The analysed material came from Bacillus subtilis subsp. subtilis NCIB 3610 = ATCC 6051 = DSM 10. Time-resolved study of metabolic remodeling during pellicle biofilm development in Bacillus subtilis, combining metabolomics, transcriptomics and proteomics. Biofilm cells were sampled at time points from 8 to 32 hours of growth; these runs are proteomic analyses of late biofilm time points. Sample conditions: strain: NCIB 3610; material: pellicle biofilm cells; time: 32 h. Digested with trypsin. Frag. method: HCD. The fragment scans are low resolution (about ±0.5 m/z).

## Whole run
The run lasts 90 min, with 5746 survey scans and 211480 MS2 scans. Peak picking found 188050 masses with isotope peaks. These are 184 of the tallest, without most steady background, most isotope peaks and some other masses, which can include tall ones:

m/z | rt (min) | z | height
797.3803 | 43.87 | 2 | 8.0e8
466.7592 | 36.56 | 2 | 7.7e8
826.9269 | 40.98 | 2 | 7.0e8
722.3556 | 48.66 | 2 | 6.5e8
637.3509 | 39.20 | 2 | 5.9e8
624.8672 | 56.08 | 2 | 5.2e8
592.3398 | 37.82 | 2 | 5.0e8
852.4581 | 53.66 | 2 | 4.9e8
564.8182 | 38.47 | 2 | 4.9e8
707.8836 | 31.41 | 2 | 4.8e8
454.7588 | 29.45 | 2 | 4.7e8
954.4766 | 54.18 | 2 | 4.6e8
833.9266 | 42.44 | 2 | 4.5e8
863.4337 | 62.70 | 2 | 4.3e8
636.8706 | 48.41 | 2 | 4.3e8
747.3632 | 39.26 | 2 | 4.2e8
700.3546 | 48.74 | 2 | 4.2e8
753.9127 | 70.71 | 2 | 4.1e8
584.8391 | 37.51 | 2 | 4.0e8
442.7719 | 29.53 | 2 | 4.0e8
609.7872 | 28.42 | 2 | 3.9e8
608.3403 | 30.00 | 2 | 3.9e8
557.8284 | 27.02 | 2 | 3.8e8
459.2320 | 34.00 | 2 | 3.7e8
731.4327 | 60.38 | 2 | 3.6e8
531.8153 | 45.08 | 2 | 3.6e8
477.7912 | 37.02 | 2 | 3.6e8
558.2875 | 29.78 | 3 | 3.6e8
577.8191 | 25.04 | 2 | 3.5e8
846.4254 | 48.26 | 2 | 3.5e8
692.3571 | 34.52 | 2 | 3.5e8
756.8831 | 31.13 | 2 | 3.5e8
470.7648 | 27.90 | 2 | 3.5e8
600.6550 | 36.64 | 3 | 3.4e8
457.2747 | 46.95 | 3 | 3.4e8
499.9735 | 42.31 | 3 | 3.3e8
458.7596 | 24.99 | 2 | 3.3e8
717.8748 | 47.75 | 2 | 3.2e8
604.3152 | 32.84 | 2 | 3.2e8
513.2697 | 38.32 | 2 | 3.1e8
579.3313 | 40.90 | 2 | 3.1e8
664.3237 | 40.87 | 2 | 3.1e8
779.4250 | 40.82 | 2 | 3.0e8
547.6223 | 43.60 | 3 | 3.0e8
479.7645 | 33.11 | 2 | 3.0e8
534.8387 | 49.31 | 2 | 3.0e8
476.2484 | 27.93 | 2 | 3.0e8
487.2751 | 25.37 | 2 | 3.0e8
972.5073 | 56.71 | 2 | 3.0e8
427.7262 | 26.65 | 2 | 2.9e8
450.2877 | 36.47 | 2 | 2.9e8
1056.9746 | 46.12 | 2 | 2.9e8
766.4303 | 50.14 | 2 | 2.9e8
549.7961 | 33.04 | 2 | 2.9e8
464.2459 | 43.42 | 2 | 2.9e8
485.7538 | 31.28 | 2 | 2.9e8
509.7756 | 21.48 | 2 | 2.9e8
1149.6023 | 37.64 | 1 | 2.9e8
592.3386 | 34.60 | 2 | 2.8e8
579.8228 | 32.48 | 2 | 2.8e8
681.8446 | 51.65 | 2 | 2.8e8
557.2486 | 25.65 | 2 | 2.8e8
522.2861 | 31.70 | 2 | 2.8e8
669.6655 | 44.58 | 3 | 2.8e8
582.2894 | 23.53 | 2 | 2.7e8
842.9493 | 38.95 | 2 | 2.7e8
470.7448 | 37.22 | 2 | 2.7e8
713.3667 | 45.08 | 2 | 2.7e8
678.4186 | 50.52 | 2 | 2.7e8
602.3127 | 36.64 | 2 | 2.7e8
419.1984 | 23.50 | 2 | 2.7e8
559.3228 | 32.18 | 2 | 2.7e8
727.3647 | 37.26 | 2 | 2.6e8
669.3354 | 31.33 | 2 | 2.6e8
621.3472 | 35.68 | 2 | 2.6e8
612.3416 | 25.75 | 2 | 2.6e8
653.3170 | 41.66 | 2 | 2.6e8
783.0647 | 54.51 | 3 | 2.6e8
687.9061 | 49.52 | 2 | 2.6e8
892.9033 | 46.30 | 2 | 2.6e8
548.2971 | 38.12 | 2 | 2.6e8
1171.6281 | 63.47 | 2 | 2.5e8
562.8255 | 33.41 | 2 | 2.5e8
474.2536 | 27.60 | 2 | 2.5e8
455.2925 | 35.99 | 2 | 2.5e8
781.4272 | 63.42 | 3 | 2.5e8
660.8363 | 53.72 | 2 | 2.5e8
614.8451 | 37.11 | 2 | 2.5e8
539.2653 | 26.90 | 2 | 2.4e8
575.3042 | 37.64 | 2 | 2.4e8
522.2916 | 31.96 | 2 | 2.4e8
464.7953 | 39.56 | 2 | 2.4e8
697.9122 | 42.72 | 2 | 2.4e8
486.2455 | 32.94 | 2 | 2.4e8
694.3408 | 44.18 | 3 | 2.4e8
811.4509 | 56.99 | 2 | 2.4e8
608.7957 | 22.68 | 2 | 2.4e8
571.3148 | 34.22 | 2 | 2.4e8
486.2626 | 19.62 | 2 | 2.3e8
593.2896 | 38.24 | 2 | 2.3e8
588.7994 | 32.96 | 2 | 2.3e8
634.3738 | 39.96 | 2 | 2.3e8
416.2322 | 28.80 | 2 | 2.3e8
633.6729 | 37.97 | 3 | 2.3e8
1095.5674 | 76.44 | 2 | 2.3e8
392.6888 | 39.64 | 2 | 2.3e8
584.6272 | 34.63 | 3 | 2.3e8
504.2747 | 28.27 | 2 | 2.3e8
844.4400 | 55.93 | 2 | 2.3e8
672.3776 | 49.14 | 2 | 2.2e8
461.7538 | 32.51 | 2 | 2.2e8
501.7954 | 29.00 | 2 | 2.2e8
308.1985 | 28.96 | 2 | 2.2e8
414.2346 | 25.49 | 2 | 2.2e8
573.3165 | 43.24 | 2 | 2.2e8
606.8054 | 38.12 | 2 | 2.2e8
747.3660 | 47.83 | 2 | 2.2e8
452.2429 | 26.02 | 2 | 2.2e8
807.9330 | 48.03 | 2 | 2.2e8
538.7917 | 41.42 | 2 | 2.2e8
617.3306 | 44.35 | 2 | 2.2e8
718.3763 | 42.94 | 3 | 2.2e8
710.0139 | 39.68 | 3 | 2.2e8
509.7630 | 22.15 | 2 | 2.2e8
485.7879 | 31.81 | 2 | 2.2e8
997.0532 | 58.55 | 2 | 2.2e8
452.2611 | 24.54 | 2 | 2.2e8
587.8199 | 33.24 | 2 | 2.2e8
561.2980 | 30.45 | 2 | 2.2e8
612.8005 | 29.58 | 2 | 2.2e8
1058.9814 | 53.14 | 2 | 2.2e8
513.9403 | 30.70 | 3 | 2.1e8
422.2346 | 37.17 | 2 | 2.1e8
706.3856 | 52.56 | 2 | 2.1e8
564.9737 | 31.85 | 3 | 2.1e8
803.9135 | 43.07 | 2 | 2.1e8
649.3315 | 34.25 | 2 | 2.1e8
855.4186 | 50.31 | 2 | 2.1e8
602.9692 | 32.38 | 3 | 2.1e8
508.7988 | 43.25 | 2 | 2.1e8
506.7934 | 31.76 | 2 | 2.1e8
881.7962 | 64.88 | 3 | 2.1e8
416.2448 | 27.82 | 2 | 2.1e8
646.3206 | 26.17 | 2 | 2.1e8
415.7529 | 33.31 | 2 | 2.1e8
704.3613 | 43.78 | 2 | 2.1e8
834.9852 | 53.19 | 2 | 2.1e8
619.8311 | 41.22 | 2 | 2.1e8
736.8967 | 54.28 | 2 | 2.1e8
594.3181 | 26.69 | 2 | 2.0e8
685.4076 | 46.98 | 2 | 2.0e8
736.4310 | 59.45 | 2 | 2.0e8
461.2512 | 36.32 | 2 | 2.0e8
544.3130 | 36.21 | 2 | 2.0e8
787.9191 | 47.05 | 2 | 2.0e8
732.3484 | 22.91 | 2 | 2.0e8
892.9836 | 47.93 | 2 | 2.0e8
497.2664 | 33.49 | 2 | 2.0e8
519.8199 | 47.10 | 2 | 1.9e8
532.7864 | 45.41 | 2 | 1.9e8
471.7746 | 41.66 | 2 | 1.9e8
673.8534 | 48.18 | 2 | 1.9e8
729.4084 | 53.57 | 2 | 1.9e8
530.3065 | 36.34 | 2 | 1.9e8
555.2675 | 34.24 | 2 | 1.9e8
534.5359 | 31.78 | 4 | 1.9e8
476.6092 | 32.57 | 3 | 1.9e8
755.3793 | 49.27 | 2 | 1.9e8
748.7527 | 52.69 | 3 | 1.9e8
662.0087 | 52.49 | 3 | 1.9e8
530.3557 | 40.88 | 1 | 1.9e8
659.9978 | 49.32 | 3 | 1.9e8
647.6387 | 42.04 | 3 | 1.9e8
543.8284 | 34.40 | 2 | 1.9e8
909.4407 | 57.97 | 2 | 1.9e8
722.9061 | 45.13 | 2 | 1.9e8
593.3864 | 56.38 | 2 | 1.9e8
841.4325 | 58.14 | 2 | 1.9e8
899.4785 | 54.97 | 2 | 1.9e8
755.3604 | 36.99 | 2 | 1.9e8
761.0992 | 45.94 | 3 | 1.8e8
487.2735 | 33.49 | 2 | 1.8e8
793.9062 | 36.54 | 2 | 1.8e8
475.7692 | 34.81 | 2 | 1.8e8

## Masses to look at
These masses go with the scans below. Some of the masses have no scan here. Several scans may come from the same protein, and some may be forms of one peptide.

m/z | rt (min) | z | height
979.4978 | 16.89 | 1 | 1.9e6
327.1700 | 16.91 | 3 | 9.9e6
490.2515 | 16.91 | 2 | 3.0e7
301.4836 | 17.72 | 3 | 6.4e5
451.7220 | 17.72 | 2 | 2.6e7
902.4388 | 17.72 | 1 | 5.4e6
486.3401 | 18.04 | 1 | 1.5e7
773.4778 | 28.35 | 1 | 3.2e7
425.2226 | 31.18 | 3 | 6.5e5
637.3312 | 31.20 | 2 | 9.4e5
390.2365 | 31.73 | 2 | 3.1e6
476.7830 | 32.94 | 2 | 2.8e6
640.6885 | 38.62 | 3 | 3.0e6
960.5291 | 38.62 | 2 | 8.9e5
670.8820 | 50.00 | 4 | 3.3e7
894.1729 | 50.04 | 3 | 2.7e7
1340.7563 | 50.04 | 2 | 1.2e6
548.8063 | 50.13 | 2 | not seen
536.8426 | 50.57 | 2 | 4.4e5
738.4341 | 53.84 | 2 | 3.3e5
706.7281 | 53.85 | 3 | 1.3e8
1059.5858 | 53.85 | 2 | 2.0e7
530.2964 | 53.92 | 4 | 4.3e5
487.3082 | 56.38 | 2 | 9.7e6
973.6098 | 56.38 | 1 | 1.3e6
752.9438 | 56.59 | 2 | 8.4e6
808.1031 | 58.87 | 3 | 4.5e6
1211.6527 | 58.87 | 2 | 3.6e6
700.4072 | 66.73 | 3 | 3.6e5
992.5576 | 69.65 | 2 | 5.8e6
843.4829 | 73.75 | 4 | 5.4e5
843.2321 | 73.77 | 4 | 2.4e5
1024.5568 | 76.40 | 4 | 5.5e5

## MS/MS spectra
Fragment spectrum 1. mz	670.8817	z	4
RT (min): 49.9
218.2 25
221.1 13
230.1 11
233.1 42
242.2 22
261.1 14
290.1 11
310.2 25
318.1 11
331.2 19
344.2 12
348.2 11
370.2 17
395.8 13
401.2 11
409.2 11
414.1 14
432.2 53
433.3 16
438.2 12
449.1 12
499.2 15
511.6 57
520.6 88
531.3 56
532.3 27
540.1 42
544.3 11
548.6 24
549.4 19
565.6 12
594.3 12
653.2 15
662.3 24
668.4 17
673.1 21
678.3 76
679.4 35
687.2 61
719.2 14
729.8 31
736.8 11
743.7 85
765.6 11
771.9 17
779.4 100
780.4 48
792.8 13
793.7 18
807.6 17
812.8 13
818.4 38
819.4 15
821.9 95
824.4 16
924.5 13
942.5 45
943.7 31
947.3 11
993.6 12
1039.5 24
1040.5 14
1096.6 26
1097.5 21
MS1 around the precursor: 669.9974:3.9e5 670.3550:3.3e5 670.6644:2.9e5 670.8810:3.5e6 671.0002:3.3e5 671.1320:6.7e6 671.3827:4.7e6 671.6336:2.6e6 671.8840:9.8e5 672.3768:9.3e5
Assignments: 218.2 y2 +AK, 331.2 y3 +L, 432.2 y4 +T, 531.3 y5 +V, 678.3 y6 +F, 779.4 y7 +T, 942.5 y8 +Y, 1039.5 y9 +P, 1096.6 y10 +G, 242.2 b2 +IK, 370.2 b3 +Q, 499.2 b4 +E, 662.3 b5 +Y, 719.2 b6 +G, 818.4 b7 +V, 947.3 b8 +E, 687.2 b12^2, 743.7 b13^2 +I, 792.8 b14^2 +V, 924.5 y8-H2O, 821.9 b15^2 or b22^3, 433.3 y4 iso1, 532.3 y5 iso1, 679.4 y6 iso1, 780.4 y7 iso1, 819.4 b7 iso1, 1040.5 y9 iso1, 1097.5 y10 iso1
Suggested sequence: IKQEYGVETKPVIVGPYTFVTLAK (secure, 99%)

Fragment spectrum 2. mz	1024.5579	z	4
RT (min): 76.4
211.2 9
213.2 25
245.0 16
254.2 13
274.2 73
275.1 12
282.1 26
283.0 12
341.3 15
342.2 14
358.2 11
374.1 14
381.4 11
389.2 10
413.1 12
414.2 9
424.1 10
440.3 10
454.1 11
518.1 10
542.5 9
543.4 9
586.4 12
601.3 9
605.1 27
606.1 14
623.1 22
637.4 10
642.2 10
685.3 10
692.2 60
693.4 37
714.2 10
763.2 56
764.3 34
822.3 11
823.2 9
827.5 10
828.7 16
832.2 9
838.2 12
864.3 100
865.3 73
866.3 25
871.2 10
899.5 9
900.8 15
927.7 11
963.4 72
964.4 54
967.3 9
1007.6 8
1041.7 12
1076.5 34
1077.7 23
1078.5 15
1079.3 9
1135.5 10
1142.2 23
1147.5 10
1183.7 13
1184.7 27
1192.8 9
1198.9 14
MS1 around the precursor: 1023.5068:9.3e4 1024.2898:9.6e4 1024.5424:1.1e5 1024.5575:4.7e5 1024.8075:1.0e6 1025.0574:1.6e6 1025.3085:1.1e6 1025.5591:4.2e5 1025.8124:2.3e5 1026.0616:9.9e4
Assignments: 274.2 y2 +VR, 389.2 y3 +D, 518.1 y4 +E, 605.1 y5 +S, 692.2 y6 +S, 763.2 y7 +A, 864.3 y8 +T, 963.4 y9 +V, 1076.5 y10 +L, 1147.5 y11 +A, 213.2 b2 +LV, 586.4 b5 +PLY, 685.3 b6 +V, 927.7 b16^2, 1183.7 b20^2, 1135.5 b30^3, 282.1 a3, 606.1 y5 iso1, 764.3 y7 iso1, 964.4 y9 iso1, 1077.7 y10 iso1
Suggested sequence: LVPLYVQLLKELEEEGVKWVQIDEPALVTASSEDVR (secure, 99%)

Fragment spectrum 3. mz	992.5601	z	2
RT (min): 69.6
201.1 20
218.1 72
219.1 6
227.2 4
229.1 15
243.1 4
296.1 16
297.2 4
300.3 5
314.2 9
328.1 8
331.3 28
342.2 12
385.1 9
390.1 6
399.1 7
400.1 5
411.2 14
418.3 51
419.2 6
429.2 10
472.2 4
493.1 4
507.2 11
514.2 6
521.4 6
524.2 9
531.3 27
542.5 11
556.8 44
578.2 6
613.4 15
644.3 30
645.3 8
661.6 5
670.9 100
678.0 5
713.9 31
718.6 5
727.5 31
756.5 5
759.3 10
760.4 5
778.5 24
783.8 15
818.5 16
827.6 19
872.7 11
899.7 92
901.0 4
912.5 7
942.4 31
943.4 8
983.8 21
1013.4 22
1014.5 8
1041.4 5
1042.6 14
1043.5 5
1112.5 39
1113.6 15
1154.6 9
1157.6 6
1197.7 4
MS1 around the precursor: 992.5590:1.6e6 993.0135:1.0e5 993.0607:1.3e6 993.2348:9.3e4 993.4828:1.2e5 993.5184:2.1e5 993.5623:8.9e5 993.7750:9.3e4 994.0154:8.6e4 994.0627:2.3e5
Assignments: 218.1 y2 +AK, 331.3 y3 +I, 418.3 y4 +S, 531.3 y5 +L, 644.3 y6 +I, 759.3 y7 +D, 872.7 y8 +L, 1042.6 y10 +AV, 1157.6 y11 +D, 713.9 y13^2 +RL, 778.5 y14^2 +E, 899.7 y16^2 +LE, 429.2 b4, 942.4 b8, 1013.4 b9 +A, 507.2 b9^2, 1112.5 b10 +V, 556.8 b10^2, 613.4 b11^2 +L, 670.9 b12^2 +D, 727.5 b13^2 +I, 783.8 b14^2 +L, 827.6 b15^2 +S, 201.1 y2-NH3, 314.2 y3-NH3, 514.2 y5-NH3, 411.2 b4-H2O, 1197.7 a11, 983.8 p-H2O^2, 419.2 y4 iso1, 645.3 y6 iso1, 760.4 y7 iso1, 943.4 b8 iso1, 1014.5 b9 iso1, 1043.5 y10 iso1, 1113.6 b10 iso1
Suggested sequence: ADLEERLDAVLDILSIAK (uncertain, 45%); ADLEERLDAVLDIISIAK (uncertain, 45%)

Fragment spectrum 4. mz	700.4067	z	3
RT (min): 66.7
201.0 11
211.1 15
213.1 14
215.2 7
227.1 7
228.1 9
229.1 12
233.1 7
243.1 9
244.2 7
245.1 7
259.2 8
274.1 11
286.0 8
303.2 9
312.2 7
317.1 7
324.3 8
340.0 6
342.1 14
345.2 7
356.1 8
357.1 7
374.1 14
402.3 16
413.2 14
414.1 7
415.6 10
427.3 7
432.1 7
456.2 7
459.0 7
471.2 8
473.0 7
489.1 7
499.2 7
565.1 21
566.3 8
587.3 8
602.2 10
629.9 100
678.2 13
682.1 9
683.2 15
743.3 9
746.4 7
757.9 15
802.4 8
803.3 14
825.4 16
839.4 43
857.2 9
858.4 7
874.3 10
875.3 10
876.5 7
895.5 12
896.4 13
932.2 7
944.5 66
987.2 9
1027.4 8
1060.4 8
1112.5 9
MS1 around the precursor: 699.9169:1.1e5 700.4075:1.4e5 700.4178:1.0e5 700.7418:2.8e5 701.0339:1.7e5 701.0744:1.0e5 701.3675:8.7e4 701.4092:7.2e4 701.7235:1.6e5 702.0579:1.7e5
Assignments: 303.2 y3 +GVK, 432.1 y4 +E, 803.3 y7 +LEE, 402.3 y7^2, 1060.4 y9 +KE, 587.3 y10^2 +L, 757.9 y13^2 +VQL, 839.4 y14^2 +Y, 895.5 y15^2 +L, 944.5 y16^2 +P, 629.9 y16^3, 213.1 b2 +LV, 228.1 y2-H2O, 229.1 y2-NH3
Suggested sequence: LVPLYVQLLKELEEEGVK (secure, 99%)

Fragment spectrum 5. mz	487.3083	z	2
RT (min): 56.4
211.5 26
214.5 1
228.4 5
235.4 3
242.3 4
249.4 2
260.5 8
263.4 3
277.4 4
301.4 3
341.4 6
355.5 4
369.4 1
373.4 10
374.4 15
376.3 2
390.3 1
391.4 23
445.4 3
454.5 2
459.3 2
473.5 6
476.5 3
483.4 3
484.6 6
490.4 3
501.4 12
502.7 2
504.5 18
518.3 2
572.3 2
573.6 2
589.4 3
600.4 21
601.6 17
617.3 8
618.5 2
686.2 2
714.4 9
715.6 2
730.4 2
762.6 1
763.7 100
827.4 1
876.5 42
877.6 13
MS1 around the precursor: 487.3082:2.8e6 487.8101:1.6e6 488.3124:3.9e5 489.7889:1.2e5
Assignments: 260.5 y2 +LK, 373.4 y3 +L, 501.4 y4 +Q, 600.4 y5 +V, 763.7 y6 +Y, 876.5 y7 +L, 211.5 b2 +PL, 374.4 b3 +Y, 473.5 b4 +V, 714.4 b6 +QL, 242.3 y2-H2O, 355.5 y3-H2O, 484.6 y4-NH3, 445.4 a4, 715.6 b6 iso1, 877.6 y7 iso1
Suggested sequence: PLYVQLLK (secure, 99%)

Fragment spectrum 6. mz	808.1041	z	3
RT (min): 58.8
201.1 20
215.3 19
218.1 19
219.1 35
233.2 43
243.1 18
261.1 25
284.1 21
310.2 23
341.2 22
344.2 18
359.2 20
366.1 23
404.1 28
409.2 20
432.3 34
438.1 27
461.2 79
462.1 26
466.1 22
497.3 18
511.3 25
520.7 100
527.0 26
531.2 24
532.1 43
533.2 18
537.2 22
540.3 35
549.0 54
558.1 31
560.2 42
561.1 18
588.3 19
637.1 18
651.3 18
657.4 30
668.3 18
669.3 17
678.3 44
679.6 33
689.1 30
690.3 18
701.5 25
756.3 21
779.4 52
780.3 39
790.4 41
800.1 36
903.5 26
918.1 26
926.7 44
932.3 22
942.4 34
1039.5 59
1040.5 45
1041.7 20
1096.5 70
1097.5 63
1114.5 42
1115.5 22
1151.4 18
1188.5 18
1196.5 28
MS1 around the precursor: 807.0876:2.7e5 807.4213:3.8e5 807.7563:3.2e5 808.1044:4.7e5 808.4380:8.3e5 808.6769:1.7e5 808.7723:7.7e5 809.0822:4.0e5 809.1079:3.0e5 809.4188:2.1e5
Compared with scan 1, the neutral mass is about 258.21 Da lighter. Recurring here: that scan's y2, y4, y5, y6, y7, y8, y9 and y10. Moved by the same mass, divided by the ion's charge: that scan's b5 to 404.1 (b3 here), b6 to 461.2 (b4 here), b7 to 560.2 (b5 here), b8 to 689.1 (b6 here), b12^2 to 558.1 (b10^2 here).
Assignments: 218.1 y2 +AK, 432.3 y4 +TL, 531.2 y5 +V, 678.3 y6 +F, 779.4 y7 +T, 942.4 y8 +Y, 1039.5 y9 +P, 1096.5 y10 +G, 932.3 y17^2, 404.1 b3 +(-17.03)-QEY, 461.2 b4 +G, 560.2 b5 +V, 689.1 b6 +E, 790.4 b7 +T, 1114.5 b10 +KPV, 558.1 b10^2, 201.1 y2-NH3, 462.1 b4 iso1, 561.1 b5 iso1, 690.3 b6 iso1, 1040.5 y9 iso1, 1115.5 b10 iso1
Suggested sequence: (-17.03)-QEYGVETKPVIVGPYTFVTLAK (secure, 99%)

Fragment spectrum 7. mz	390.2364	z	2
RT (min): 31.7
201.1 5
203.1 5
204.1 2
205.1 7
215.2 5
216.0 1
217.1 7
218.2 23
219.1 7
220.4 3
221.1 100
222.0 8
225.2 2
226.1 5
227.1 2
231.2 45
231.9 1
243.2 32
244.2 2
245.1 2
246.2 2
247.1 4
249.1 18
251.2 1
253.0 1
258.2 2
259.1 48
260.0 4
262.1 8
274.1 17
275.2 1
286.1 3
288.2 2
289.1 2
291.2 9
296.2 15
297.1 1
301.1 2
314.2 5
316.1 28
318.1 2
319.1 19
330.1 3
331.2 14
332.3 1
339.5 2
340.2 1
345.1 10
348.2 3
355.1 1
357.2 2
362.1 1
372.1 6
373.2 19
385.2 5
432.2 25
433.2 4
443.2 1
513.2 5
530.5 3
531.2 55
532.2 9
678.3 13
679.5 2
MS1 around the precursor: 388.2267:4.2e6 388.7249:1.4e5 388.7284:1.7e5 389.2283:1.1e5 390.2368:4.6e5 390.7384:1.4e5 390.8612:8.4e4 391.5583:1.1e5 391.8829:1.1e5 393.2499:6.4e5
Compared with scan 1, this peptide measures about 1901.04 Da lighter. Shared peaks include that scan's y2, y3, y4, y5 and y6.
Assignments: 218.2 y2 +AK, 331.2 y3 +L, 432.2 y4 +T, 531.2 y5 +V, 678.3 y6 +F, 249.1 b2 +TF, 348.2 b3 +V, 201.1 y2-NH3, 314.2 y3-NH3, 513.2 y5-H2O, 231.2 b2-H2O, 330.1 b3-H2O, 221.1 a2, 433.2 y4 iso1, 532.2 y5 iso1, 679.5 y6 iso1
Suggested sequence: TFVTLAK (secure, 98%)

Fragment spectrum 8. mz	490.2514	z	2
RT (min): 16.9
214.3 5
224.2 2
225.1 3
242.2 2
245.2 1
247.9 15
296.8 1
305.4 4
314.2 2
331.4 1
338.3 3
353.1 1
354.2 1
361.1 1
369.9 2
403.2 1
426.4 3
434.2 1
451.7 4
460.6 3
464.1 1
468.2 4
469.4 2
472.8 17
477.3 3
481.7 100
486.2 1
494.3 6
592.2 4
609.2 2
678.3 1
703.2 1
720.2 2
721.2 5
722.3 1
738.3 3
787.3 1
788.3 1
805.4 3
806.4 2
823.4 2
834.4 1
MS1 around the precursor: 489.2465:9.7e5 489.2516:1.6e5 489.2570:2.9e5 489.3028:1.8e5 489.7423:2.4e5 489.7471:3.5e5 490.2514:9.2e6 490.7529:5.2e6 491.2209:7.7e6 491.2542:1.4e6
Assignments: 494.3 y3 +YRR, 305.4 y4^2 +D, 738.3 y5 +E, 426.4 y6^2 +L, 242.2 b2 +QL, 805.4 b6, 477.3 y3-NH3, 592.2 y4-NH3, 721.2 y5-NH3, 224.2 b2-H2O, 225.1 b2-NH3, 468.2 b4-H2O, 214.3 a2, 481.7 p-H2O^2, 722.3 y5-NH3 iso1
Suggested sequence: QLEDYRR (secure, 99%)

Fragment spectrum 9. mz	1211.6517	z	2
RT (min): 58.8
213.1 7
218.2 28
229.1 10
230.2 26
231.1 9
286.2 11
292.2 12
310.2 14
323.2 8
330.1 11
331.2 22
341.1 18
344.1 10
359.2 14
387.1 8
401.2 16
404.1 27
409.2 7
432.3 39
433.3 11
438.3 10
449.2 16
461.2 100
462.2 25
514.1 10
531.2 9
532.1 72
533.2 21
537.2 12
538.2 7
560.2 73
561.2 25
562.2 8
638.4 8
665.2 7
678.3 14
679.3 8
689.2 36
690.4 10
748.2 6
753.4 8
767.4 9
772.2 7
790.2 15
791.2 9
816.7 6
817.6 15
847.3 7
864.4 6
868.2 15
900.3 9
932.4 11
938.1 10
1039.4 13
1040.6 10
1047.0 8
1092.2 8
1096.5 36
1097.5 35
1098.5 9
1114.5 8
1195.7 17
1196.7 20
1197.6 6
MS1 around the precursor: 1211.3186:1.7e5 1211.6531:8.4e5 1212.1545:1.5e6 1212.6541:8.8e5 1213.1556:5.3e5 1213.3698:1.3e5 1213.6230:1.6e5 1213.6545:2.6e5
The same neutral mass as scan 6, at another charge and at about the same time. The peaks in common include that scan's b6, b7, b10, y2, y4, y6, y9 and y10.
Assignments: 218.2 y2 +AK, 331.2 y3 +L, 432.3 y4 +T, 678.3 y6 +FV, 1039.4 y9 +PYT, 1096.5 y10 +G, 1195.7 y11 +V, 404.1 b3 +(-17.03)-QEY, 461.2 b4 +G, 560.2 b5 +V, 689.2 b6 +E, 790.2 b7 +T, 1114.5 b10 +KPV, 387.1 b3-NH3, 772.2 b7-H2O, 900.3 b8-H2O, 213.1 a2, 433.3 y4 iso1, 462.2 b4 iso1, 561.2 b5 iso1, 679.3 y6 iso1, 690.4 b6 iso1, 791.2 b7 iso1, 1040.6 y9 iso1
Suggested sequence: (-17.03)-QEYGVETKPVIVGPYTFVTLAK (secure, 99%)

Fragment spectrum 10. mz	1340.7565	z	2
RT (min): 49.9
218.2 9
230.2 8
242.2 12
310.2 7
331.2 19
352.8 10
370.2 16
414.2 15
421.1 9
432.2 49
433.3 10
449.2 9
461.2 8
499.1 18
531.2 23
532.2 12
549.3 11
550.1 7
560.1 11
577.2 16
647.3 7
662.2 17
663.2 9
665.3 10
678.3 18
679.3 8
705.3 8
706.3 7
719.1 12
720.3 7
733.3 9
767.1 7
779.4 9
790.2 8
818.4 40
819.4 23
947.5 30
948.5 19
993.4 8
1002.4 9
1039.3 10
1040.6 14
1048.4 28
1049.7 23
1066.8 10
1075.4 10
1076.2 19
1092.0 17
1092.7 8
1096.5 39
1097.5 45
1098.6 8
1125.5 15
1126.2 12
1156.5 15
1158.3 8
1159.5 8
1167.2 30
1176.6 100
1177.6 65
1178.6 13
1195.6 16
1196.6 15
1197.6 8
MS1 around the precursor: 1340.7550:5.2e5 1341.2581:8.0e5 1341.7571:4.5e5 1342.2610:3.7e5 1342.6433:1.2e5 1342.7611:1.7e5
The same neutral mass as scan 1, at another charge and at about the same time. The peaks in common include that scan's b8, y2, y3, y4, y5, y6, y7 and y10.
Assignments: 218.2 y2 +AK, 331.2 y3 +L, 432.2 y4 +T, 531.2 y5 +V, 678.3 y6 +F, 779.4 y7 +T, 1096.5 y10 +GPY, 1195.6 y11 +V, 242.2 b2 +IK, 370.2 b3 +Q, 499.1 b4 +E, 662.2 b5 +Y, 818.4 b7 +GV, 947.5 b8 +E, 1048.4 b9 +T, 1176.6 b10 +K, 414.2 y4-H2O, 1159.5 b10-NH3, 433.3 y4 iso1, 663.2 b5 iso1, 679.3 y6 iso1, 819.4 b7 iso1, 948.5 b8 iso1, 1177.6 b10 iso1, 1196.6 y11 iso1
Suggested sequence: IKQEYGVETKPVIVGPYTFVTLAK (secure, 99%)

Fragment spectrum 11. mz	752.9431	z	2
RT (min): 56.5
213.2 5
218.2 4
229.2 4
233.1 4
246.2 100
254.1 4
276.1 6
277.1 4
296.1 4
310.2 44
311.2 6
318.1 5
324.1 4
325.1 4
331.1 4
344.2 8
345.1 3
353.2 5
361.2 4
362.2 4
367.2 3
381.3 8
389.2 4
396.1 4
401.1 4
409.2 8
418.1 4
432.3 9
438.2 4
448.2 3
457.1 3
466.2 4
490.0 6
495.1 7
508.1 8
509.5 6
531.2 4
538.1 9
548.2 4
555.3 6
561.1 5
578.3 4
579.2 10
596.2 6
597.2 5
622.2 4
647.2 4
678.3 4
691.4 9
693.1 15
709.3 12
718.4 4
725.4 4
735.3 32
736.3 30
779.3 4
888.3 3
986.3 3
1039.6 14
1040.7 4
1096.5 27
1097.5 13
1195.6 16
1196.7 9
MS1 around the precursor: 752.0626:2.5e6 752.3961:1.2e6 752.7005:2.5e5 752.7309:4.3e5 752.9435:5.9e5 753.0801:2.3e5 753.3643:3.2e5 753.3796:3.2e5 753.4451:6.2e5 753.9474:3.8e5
Compared with scan 7, the neutral mass is about 725.41 Da heavier. Shared peaks include that scan's y2, y3, y4, y5 and y6.
Assignments: 218.2 y2 +AK, 331.1 y3 +L, 432.3 y4 +T, 531.2 y5 +V, 678.3 y6 +F, 1039.6 y9 +PYT, 1096.5 y10 +G, 1195.6 y11 +V, 310.2 b3 +PVI, 409.2 b4 +V, 466.2 b5 +G, 448.2 b5-H2O, 381.3 a4, 438.2 a5, 1040.7 y9 iso1, 1097.5 y10 iso1, 1196.7 y11 iso1
Suggested sequence: PVIVGPYTFVTLAK (secure, 99%)

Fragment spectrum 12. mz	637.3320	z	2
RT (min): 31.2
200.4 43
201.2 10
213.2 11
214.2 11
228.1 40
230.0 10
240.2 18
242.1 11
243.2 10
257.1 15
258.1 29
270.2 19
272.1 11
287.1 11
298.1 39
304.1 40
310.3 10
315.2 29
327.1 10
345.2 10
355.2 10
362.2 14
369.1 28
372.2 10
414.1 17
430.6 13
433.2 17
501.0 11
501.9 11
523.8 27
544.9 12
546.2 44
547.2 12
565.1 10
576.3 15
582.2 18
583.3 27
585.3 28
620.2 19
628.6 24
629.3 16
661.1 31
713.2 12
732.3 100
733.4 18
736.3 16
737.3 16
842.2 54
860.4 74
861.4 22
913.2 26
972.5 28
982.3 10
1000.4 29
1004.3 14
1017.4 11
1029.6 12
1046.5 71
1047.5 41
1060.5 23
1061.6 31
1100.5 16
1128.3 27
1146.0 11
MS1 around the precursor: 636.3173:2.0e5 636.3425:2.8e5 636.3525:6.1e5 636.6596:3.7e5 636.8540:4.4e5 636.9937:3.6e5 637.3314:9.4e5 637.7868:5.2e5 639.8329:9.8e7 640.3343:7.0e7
Assignments: 304.1 y2 +ER, 433.2 y3 +E, 546.2 y4 +L, 661.1 y5 +D, 732.3 y6 +A, 860.4 y7 +K, 1046.5 y8 +W, 523.8 y8^2, 228.1 b2 +NI, 414.1 b3 +W, 287.1 y2-NH3, 585.3 a5, 547.2 y4 iso1, 733.4 y6 iso1, 861.4 y7 iso1, 1047.5 y8 iso1
Suggested sequence: NIWKADLEER (secure, 99%)

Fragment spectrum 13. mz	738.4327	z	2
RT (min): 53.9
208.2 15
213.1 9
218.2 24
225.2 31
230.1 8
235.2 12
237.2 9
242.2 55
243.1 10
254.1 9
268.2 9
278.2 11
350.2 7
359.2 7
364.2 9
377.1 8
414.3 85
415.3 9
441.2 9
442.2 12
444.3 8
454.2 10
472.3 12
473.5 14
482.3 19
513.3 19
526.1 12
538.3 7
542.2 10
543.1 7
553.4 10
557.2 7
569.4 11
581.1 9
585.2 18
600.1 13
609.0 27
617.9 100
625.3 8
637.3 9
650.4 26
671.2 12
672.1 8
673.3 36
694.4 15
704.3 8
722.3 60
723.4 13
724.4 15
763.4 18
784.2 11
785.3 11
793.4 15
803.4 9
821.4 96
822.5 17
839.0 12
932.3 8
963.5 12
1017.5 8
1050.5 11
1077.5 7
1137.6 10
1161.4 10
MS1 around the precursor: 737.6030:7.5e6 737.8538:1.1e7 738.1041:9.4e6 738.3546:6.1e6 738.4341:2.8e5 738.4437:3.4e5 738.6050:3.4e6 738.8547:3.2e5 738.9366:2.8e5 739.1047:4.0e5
Assignments: 218.2 y2 +AK, 414.3 y4 +PV, 650.4 y6 +HV, 763.4 y7 +L, 1050.5 y10 +SSL, 526.1 y10^2, 1137.6 y11 +S, 569.4 y11^2, 617.9 y12^2 +P, 242.2 b2 +IQ, 963.5 b9, 225.2 b2-NH3, 482.3 y9^2 or b9^2, 513.3 b5 or y5, 415.3 y4 iso1
Suggested sequence: IQPSSSLLHVPVAK (secure, 99%)

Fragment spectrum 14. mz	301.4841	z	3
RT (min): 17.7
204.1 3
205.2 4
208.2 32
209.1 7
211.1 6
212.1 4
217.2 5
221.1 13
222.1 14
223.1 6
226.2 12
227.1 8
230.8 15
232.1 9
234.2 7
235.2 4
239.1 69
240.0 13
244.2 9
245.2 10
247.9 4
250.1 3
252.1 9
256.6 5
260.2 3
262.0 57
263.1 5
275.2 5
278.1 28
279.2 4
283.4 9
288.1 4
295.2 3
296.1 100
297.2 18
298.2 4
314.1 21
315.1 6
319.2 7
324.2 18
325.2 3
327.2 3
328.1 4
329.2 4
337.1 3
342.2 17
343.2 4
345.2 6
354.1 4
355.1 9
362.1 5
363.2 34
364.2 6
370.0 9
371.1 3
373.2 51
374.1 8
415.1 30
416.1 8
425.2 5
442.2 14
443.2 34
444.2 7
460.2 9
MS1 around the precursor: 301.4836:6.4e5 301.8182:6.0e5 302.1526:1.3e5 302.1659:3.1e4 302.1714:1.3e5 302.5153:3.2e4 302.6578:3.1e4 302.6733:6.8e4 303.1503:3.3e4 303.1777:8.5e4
Assignments: 262.0 y2 +DK, 363.2 y3 +T, 460.2 y4 +P, 230.8 y4^2, 239.1 b2 +TH, 296.1 b3 +G, 443.2 b4 +F, 221.1 b2-H2O, 278.1 b3-H2O, 211.1 a2, 364.2 y3 iso1, 444.2 b4 iso1
Suggested sequence: THGFPTDK (secure, 98%)

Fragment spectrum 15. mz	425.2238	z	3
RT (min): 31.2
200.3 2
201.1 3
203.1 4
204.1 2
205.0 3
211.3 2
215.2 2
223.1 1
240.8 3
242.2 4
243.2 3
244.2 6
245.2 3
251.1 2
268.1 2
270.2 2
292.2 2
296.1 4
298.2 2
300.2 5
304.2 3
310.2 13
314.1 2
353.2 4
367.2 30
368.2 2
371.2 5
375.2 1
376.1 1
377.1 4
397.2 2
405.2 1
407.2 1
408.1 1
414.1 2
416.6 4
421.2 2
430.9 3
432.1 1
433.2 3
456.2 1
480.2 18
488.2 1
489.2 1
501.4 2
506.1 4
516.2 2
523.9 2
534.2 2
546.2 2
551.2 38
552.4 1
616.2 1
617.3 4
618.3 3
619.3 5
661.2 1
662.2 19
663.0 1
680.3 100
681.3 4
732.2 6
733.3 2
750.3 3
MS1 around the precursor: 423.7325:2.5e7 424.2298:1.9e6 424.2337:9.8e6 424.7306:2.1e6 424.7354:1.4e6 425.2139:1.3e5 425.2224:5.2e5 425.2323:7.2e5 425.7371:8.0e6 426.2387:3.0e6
The same neutral mass as scan 12, in a different charge state and at about the same time. Recurring here: that scan's y2, y3, y4, y6 and y8^2.
Assignments: 304.2 y2 +ER, 433.2 y3 +E, 546.2 y4 +L, 732.2 y6 +AD, 367.2 y6^2, 430.9 y7^2 +K, 523.9 y8^2 +W, 421.2 b7^2, 733.3 y6 iso1
Suggested sequence: NIWKADLEER (probable, 90%)

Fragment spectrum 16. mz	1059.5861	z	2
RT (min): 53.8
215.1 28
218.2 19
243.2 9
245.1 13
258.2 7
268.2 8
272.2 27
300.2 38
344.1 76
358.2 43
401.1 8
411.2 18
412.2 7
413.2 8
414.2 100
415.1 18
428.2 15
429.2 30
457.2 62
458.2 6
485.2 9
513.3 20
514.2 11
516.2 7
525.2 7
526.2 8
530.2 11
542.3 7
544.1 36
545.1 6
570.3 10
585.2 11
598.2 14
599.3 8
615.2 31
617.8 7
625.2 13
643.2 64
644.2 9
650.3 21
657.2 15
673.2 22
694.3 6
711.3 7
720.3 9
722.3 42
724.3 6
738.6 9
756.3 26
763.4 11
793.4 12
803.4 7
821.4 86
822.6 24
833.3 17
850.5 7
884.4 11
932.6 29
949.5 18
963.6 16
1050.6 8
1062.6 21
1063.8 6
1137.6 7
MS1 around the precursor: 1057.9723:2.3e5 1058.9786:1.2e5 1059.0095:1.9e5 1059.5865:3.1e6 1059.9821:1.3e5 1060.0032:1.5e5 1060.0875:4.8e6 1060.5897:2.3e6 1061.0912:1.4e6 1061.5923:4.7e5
Relative to scan 13, the neutral mass is about 642.31 Da heavier. The two peak together, so the shorter may have broken off the longer in the ion source. The peaks in common include scan 13's y2, y4, y6, y7, y10 and y12^2. Shifted by that mass: that scan's b2 to 884.4 (b7 here).
Assignments: 218.2 y2 +AK, 414.2 y4 +PV, 513.3 y5 +V, 650.3 y6 +H, 763.4 y7 +L, 963.6 y9 +SL, 1050.6 y10 +S, 617.8 y12^2 +PS, 738.6 y14^2 +IQ, 215.1 b2 +VD, 344.1 b3 +E, 457.2 b4 +L, 643.2 b5 +W, 756.3 b6 +I, 884.4 b7 +Q, 803.4 b14^2, 625.2 b5-H2O, 429.2 a4, 615.2 a5, 415.1 y4 iso1, 458.2 b4 iso1, 644.2 b5 iso1
Suggested sequence: VDELWIQPSSSLLHVPVAK (secure, 99%)

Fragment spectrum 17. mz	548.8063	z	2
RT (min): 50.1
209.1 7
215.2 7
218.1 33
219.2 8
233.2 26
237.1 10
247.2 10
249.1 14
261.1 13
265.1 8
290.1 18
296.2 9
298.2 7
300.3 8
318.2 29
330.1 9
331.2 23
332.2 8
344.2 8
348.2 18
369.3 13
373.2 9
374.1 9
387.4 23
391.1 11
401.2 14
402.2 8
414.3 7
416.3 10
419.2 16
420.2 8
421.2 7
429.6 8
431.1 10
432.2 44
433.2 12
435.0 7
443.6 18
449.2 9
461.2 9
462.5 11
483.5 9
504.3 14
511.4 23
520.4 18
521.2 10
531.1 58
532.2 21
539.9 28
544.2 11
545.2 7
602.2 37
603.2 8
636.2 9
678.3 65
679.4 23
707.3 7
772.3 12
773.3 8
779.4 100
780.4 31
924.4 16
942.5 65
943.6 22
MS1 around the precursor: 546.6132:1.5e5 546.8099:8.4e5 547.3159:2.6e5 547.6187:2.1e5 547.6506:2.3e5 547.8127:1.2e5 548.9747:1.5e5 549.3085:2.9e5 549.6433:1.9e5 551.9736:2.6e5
Against scan 7, this peptide measures about 317.14 Da heavier. Recurring here: scan 7's y2, y3, y4, y5 and y6.
Assignments: 218.1 y2 +AK, 331.2 y3 +L, 432.2 y4 +T, 531.1 y5 +V, 678.3 y6 +F, 779.4 y7 +T, 942.5 y8 +Y, 520.4 y9^2 +P, 318.2 b3 +GPY, 419.2 b4 +T, 414.3 y4-H2O, 300.3 b3-H2O, 401.2 b4-H2O, 290.1 a3, 391.1 a4, 539.9 p-H2O^2, 433.2 y4 iso1, 532.2 y5 iso1, 679.4 y6 iso1, 780.4 y7 iso1, 943.6 y8 iso1
Suggested sequence: GPYTFVTLAK (secure, 99%)

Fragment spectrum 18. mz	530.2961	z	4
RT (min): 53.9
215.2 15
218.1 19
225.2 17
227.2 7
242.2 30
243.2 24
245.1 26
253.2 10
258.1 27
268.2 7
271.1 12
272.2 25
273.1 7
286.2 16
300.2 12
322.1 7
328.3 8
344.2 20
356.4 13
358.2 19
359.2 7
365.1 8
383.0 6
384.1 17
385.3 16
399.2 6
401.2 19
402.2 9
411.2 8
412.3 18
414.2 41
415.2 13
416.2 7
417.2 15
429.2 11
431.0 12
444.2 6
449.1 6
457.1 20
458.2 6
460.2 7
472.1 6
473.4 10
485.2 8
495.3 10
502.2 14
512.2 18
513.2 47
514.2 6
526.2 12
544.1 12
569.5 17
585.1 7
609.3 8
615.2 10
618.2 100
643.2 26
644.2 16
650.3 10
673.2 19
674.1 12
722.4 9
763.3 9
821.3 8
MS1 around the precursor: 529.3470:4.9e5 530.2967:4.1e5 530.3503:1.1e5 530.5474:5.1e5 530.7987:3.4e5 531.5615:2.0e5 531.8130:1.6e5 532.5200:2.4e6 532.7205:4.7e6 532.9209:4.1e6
Same neutral mass as scan 16, in a different charge state and at about the same time. Recurring here: that scan's b4, b5, y2, y4, y5, y6, y7 and y12^2.
Assignments: 218.1 y2 +AK, 414.2 y4 +PV, 513.2 y5 +V, 650.3 y6 +H, 763.3 y7 +L, 618.2 y12^2, 344.2 b3 +VDE, 457.1 b4 +L, 643.2 b5 +W, 300.2 y3-NH3, 495.3 y5-H2O, 415.2 y4 iso1, 458.2 b4 iso1, 514.2 y5 iso1
Suggested sequence: VDELWIQPSSSLLHVPVAK (secure, 99%)

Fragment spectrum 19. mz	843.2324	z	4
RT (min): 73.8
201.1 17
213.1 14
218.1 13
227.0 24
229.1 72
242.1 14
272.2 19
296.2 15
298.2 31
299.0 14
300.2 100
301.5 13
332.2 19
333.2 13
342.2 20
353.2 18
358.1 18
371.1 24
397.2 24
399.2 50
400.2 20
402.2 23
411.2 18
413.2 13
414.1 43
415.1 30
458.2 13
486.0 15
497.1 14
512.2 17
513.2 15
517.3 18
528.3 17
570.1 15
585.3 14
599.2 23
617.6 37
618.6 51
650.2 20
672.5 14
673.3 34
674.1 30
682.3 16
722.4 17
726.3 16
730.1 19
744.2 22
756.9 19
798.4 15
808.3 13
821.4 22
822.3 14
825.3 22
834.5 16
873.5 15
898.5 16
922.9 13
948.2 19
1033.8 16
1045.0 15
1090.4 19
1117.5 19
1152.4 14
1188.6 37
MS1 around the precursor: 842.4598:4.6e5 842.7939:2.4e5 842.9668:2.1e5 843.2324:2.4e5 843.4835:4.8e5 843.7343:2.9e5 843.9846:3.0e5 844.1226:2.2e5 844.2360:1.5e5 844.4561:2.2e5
Assignments: 218.1 y2 +AK, 414.1 y4 +PV, 650.2 y6 +HV, 229.1 b2 +LD, 300.2 b3 +A, 399.2 b4 +V, 512.2 b5 +L, 798.4 b15^2, 948.2 b17^2 +LW, 1117.5 b20^2 +IQP, 397.2 y4-NH3, 722.4 b7-H2O, 272.2 a3, 201.1 a2 or y2-NH3
Suggested sequence: LDAVLDILSIAKVDELWIQPSSSLLHVPVAK (uncertain, 45%); LDAVLDIISIAKVDELWIQPSSSLLHVPVAK (uncertain, 45%)

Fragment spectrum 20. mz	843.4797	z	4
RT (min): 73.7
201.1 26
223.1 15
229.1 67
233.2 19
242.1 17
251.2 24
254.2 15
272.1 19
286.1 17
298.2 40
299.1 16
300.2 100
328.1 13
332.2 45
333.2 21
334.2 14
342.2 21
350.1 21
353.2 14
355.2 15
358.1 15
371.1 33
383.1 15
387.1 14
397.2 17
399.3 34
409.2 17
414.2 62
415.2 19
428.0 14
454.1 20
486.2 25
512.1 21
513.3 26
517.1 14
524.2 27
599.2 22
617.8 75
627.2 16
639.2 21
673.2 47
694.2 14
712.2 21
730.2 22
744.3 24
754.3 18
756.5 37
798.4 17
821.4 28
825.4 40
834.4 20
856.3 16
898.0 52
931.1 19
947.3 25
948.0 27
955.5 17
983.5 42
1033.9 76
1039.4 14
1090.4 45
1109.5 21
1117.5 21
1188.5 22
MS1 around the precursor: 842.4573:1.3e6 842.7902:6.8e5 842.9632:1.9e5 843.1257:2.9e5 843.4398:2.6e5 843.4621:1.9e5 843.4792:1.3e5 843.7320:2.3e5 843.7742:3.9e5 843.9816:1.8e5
Assignments: 414.2 y4, 513.3 y5 +V, 229.1 b2 +LD, 300.2 b3 +A, 399.3 b4 +V, 798.4 b15^2, 948.0 b17^2 +LW, 397.2 y4-NH3, 272.1 a3, 825.4 a8, 201.1 a2 or y2-NH3, 627.2 b6 or b12^2, 415.2 y4 iso1
Suggested sequence: LDAVLDILSIAKVDELWIQPSSSLLHVPVAK isolated at M+1 (outside chance, 30%); LDAVLDILSIAKVDELWIQ(+0.98)PSSSLLHVPVAK (outside chance, 30%); LDAVLDIISIAKVDELWIQ(+0.98)PSSSLLHVPVAK (outside chance, 25%)

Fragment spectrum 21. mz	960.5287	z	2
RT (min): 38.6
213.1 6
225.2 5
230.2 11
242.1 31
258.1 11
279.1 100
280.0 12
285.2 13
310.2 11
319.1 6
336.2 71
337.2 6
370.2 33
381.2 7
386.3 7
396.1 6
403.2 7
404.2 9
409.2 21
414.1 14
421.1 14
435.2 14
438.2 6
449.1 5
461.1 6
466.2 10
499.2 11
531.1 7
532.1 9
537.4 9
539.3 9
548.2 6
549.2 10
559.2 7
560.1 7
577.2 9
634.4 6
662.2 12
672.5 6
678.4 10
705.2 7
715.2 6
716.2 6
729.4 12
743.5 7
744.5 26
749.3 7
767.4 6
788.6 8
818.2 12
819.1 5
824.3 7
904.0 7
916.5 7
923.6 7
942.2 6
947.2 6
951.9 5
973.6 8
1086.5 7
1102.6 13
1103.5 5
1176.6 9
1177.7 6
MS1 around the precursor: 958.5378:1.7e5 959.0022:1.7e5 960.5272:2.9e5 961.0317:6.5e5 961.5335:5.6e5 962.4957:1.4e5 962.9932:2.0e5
Against scan 1, the neutral mass is about 760.45 Da lighter. Recurring here: scan 1's b2, b3, b4, b5 and b7. Shifted by that mass: scan 1's y9 to 279.1 (y2 here), y10 to 336.2 (y3 here).
Assignments: 279.1 y2 +PY, 336.2 y3 +G, 435.2 y4 +V, 548.2 y5 +I, 744.5 y7 +PV, 973.6 y9 +TK, 1102.6 y10 +E, 904.0 y16^2, 242.1 b2 +IK, 370.2 b3 +Q, 499.2 b4 +E, 662.2 b5 +Y, 818.2 b7 +GV, 1176.6 b10 +ETK, 225.2 b2-NH3, 634.4 a5, 819.1 b7 iso1, 1103.5 y10 iso1, 1177.7 b10 iso1
Suggested sequence: IKQEYGVETKPVIVGPY (secure, 99%)

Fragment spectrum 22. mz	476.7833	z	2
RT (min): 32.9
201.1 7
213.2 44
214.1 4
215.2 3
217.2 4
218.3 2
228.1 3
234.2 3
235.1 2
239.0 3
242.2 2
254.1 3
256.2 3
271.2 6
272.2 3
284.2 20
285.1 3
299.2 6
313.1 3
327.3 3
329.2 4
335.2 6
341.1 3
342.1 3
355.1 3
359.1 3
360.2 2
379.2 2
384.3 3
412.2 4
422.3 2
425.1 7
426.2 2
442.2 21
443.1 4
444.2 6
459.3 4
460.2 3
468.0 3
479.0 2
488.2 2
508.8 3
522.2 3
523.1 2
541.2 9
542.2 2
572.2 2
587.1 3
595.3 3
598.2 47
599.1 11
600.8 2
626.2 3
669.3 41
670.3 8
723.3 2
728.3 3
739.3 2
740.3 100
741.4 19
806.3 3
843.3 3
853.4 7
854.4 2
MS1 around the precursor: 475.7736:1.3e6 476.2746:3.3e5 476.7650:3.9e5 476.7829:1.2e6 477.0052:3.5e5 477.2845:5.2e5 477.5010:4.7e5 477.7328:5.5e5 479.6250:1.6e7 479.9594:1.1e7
Assignments: -
Suggested sequence: no peptide assigned

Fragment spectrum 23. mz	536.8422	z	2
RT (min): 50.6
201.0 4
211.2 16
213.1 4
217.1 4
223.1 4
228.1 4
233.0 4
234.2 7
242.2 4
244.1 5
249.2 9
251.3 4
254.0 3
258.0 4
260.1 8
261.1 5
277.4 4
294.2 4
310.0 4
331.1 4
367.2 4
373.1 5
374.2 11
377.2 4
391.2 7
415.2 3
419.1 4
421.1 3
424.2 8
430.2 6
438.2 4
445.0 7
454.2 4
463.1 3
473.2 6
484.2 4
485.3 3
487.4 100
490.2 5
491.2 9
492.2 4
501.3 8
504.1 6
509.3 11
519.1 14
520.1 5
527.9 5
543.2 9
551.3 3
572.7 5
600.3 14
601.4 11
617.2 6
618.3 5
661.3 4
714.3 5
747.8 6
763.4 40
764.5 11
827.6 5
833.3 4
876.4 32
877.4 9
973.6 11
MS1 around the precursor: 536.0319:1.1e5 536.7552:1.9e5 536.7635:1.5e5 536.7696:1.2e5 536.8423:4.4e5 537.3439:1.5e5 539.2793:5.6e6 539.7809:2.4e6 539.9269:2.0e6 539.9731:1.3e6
Against scan 5, the neutral mass is about 99.07 Da heavier. Shared peaks include that scan's y2, y3, y4, y5, y6 and y7. Shifted by that mass: that scan's b3 to 473.2 (b4 here).
Assignments: 260.1 y2 +LK, 373.1 y3 +L, 501.3 y4 +Q, 600.3 y5 +V, 763.4 y6 +Y, 876.4 y7 +L, 973.6 y8 +P, 487.4 y8^2, 310.0 b3 +VPL, 473.2 b4 +Y, 484.2 y4-NH3, 764.5 y6 iso1, 877.4 y7 iso1
Suggested sequence: VPLYVQLLK (secure, 99%)

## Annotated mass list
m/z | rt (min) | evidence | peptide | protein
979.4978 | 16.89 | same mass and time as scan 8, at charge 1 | QLEDYRR | metE
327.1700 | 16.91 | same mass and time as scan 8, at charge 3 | QLEDYRR | metE
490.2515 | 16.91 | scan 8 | QLEDYRR | metE
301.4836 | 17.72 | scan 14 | THGFPTDK | metE
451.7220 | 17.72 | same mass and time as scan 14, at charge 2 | THGFPTDK | metE
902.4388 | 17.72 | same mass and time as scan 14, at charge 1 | THGFPTDK | metE
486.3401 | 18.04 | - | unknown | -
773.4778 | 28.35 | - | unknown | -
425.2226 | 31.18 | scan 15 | NIWKADLEER | metE
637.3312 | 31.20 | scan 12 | NIWKADLEER | metE
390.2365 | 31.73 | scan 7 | TFVTLAK | metE
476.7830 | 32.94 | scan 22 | unknown | -
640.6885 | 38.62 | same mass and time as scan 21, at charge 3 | IKQEYGVETKPVIVGPY | metE
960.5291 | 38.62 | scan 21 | IKQEYGVETKPVIVGPY | metE
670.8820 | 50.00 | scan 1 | IKQEYGVETKPVIVGPYTFVTLAK | metE
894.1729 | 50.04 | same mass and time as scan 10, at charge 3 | IKQEYGVETKPVIVGPYTFVTLAK | metE
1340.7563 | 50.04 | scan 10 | IKQEYGVETKPVIVGPYTFVTLAK | metE
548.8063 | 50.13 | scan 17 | GPYTFVTLAK | metE
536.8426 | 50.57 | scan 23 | VPLYVQLLK | metE
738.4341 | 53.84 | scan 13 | IQPSSSLLHVPVAK | metE
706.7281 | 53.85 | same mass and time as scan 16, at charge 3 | VDELWIQPSSSLLHVPVAK | metE
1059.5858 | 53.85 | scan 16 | VDELWIQPSSSLLHVPVAK | metE
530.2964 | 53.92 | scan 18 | VDELWIQPSSSLLHVPVAK | metE
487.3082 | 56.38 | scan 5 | PLYVQLLK | metE
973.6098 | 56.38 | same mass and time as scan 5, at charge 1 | PLYVQLLK | metE
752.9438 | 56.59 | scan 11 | PVIVGPYTFVTLAK | metE
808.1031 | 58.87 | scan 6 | (-17.03)-QEYGVETKPVIVGPYTFVTLAK | metE
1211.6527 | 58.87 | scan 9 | (-17.03)-QEYGVETKPVIVGPYTFVTLAK | metE
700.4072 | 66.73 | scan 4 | LVPLYVQLLKELEEEGVK | metE
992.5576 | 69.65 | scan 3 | ADLEERLDAVLDILSIAK (I or L uncertain) | metE
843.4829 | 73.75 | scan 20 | LDAVLDILSIAKVDELWIQPSSSLLHVPVAK isolated at M+1 (I or L uncertain) | metE
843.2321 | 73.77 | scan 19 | LDAVLDILSIAKVDELWIQPSSSLLHVPVAK (I or L uncertain) | metE
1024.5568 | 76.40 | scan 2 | LVPLYVQLLKELEEEGVKWVQIDEPALVTASSEDVR | metE

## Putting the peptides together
- Scans 1, 2, 3, 4, 5, 6, 7, 8, 9, 10, 11, 12, 13, 14, 15, 16, 17, 18, 19, 20, 21 and 23: 17 peptides of 5-methyltetrahydropteroyltriglutamate--homocysteine methyltransferase (metE, P80877). These scans cover residues 138-168, 182-217, 275-282 and 293-333 of its 762 residues.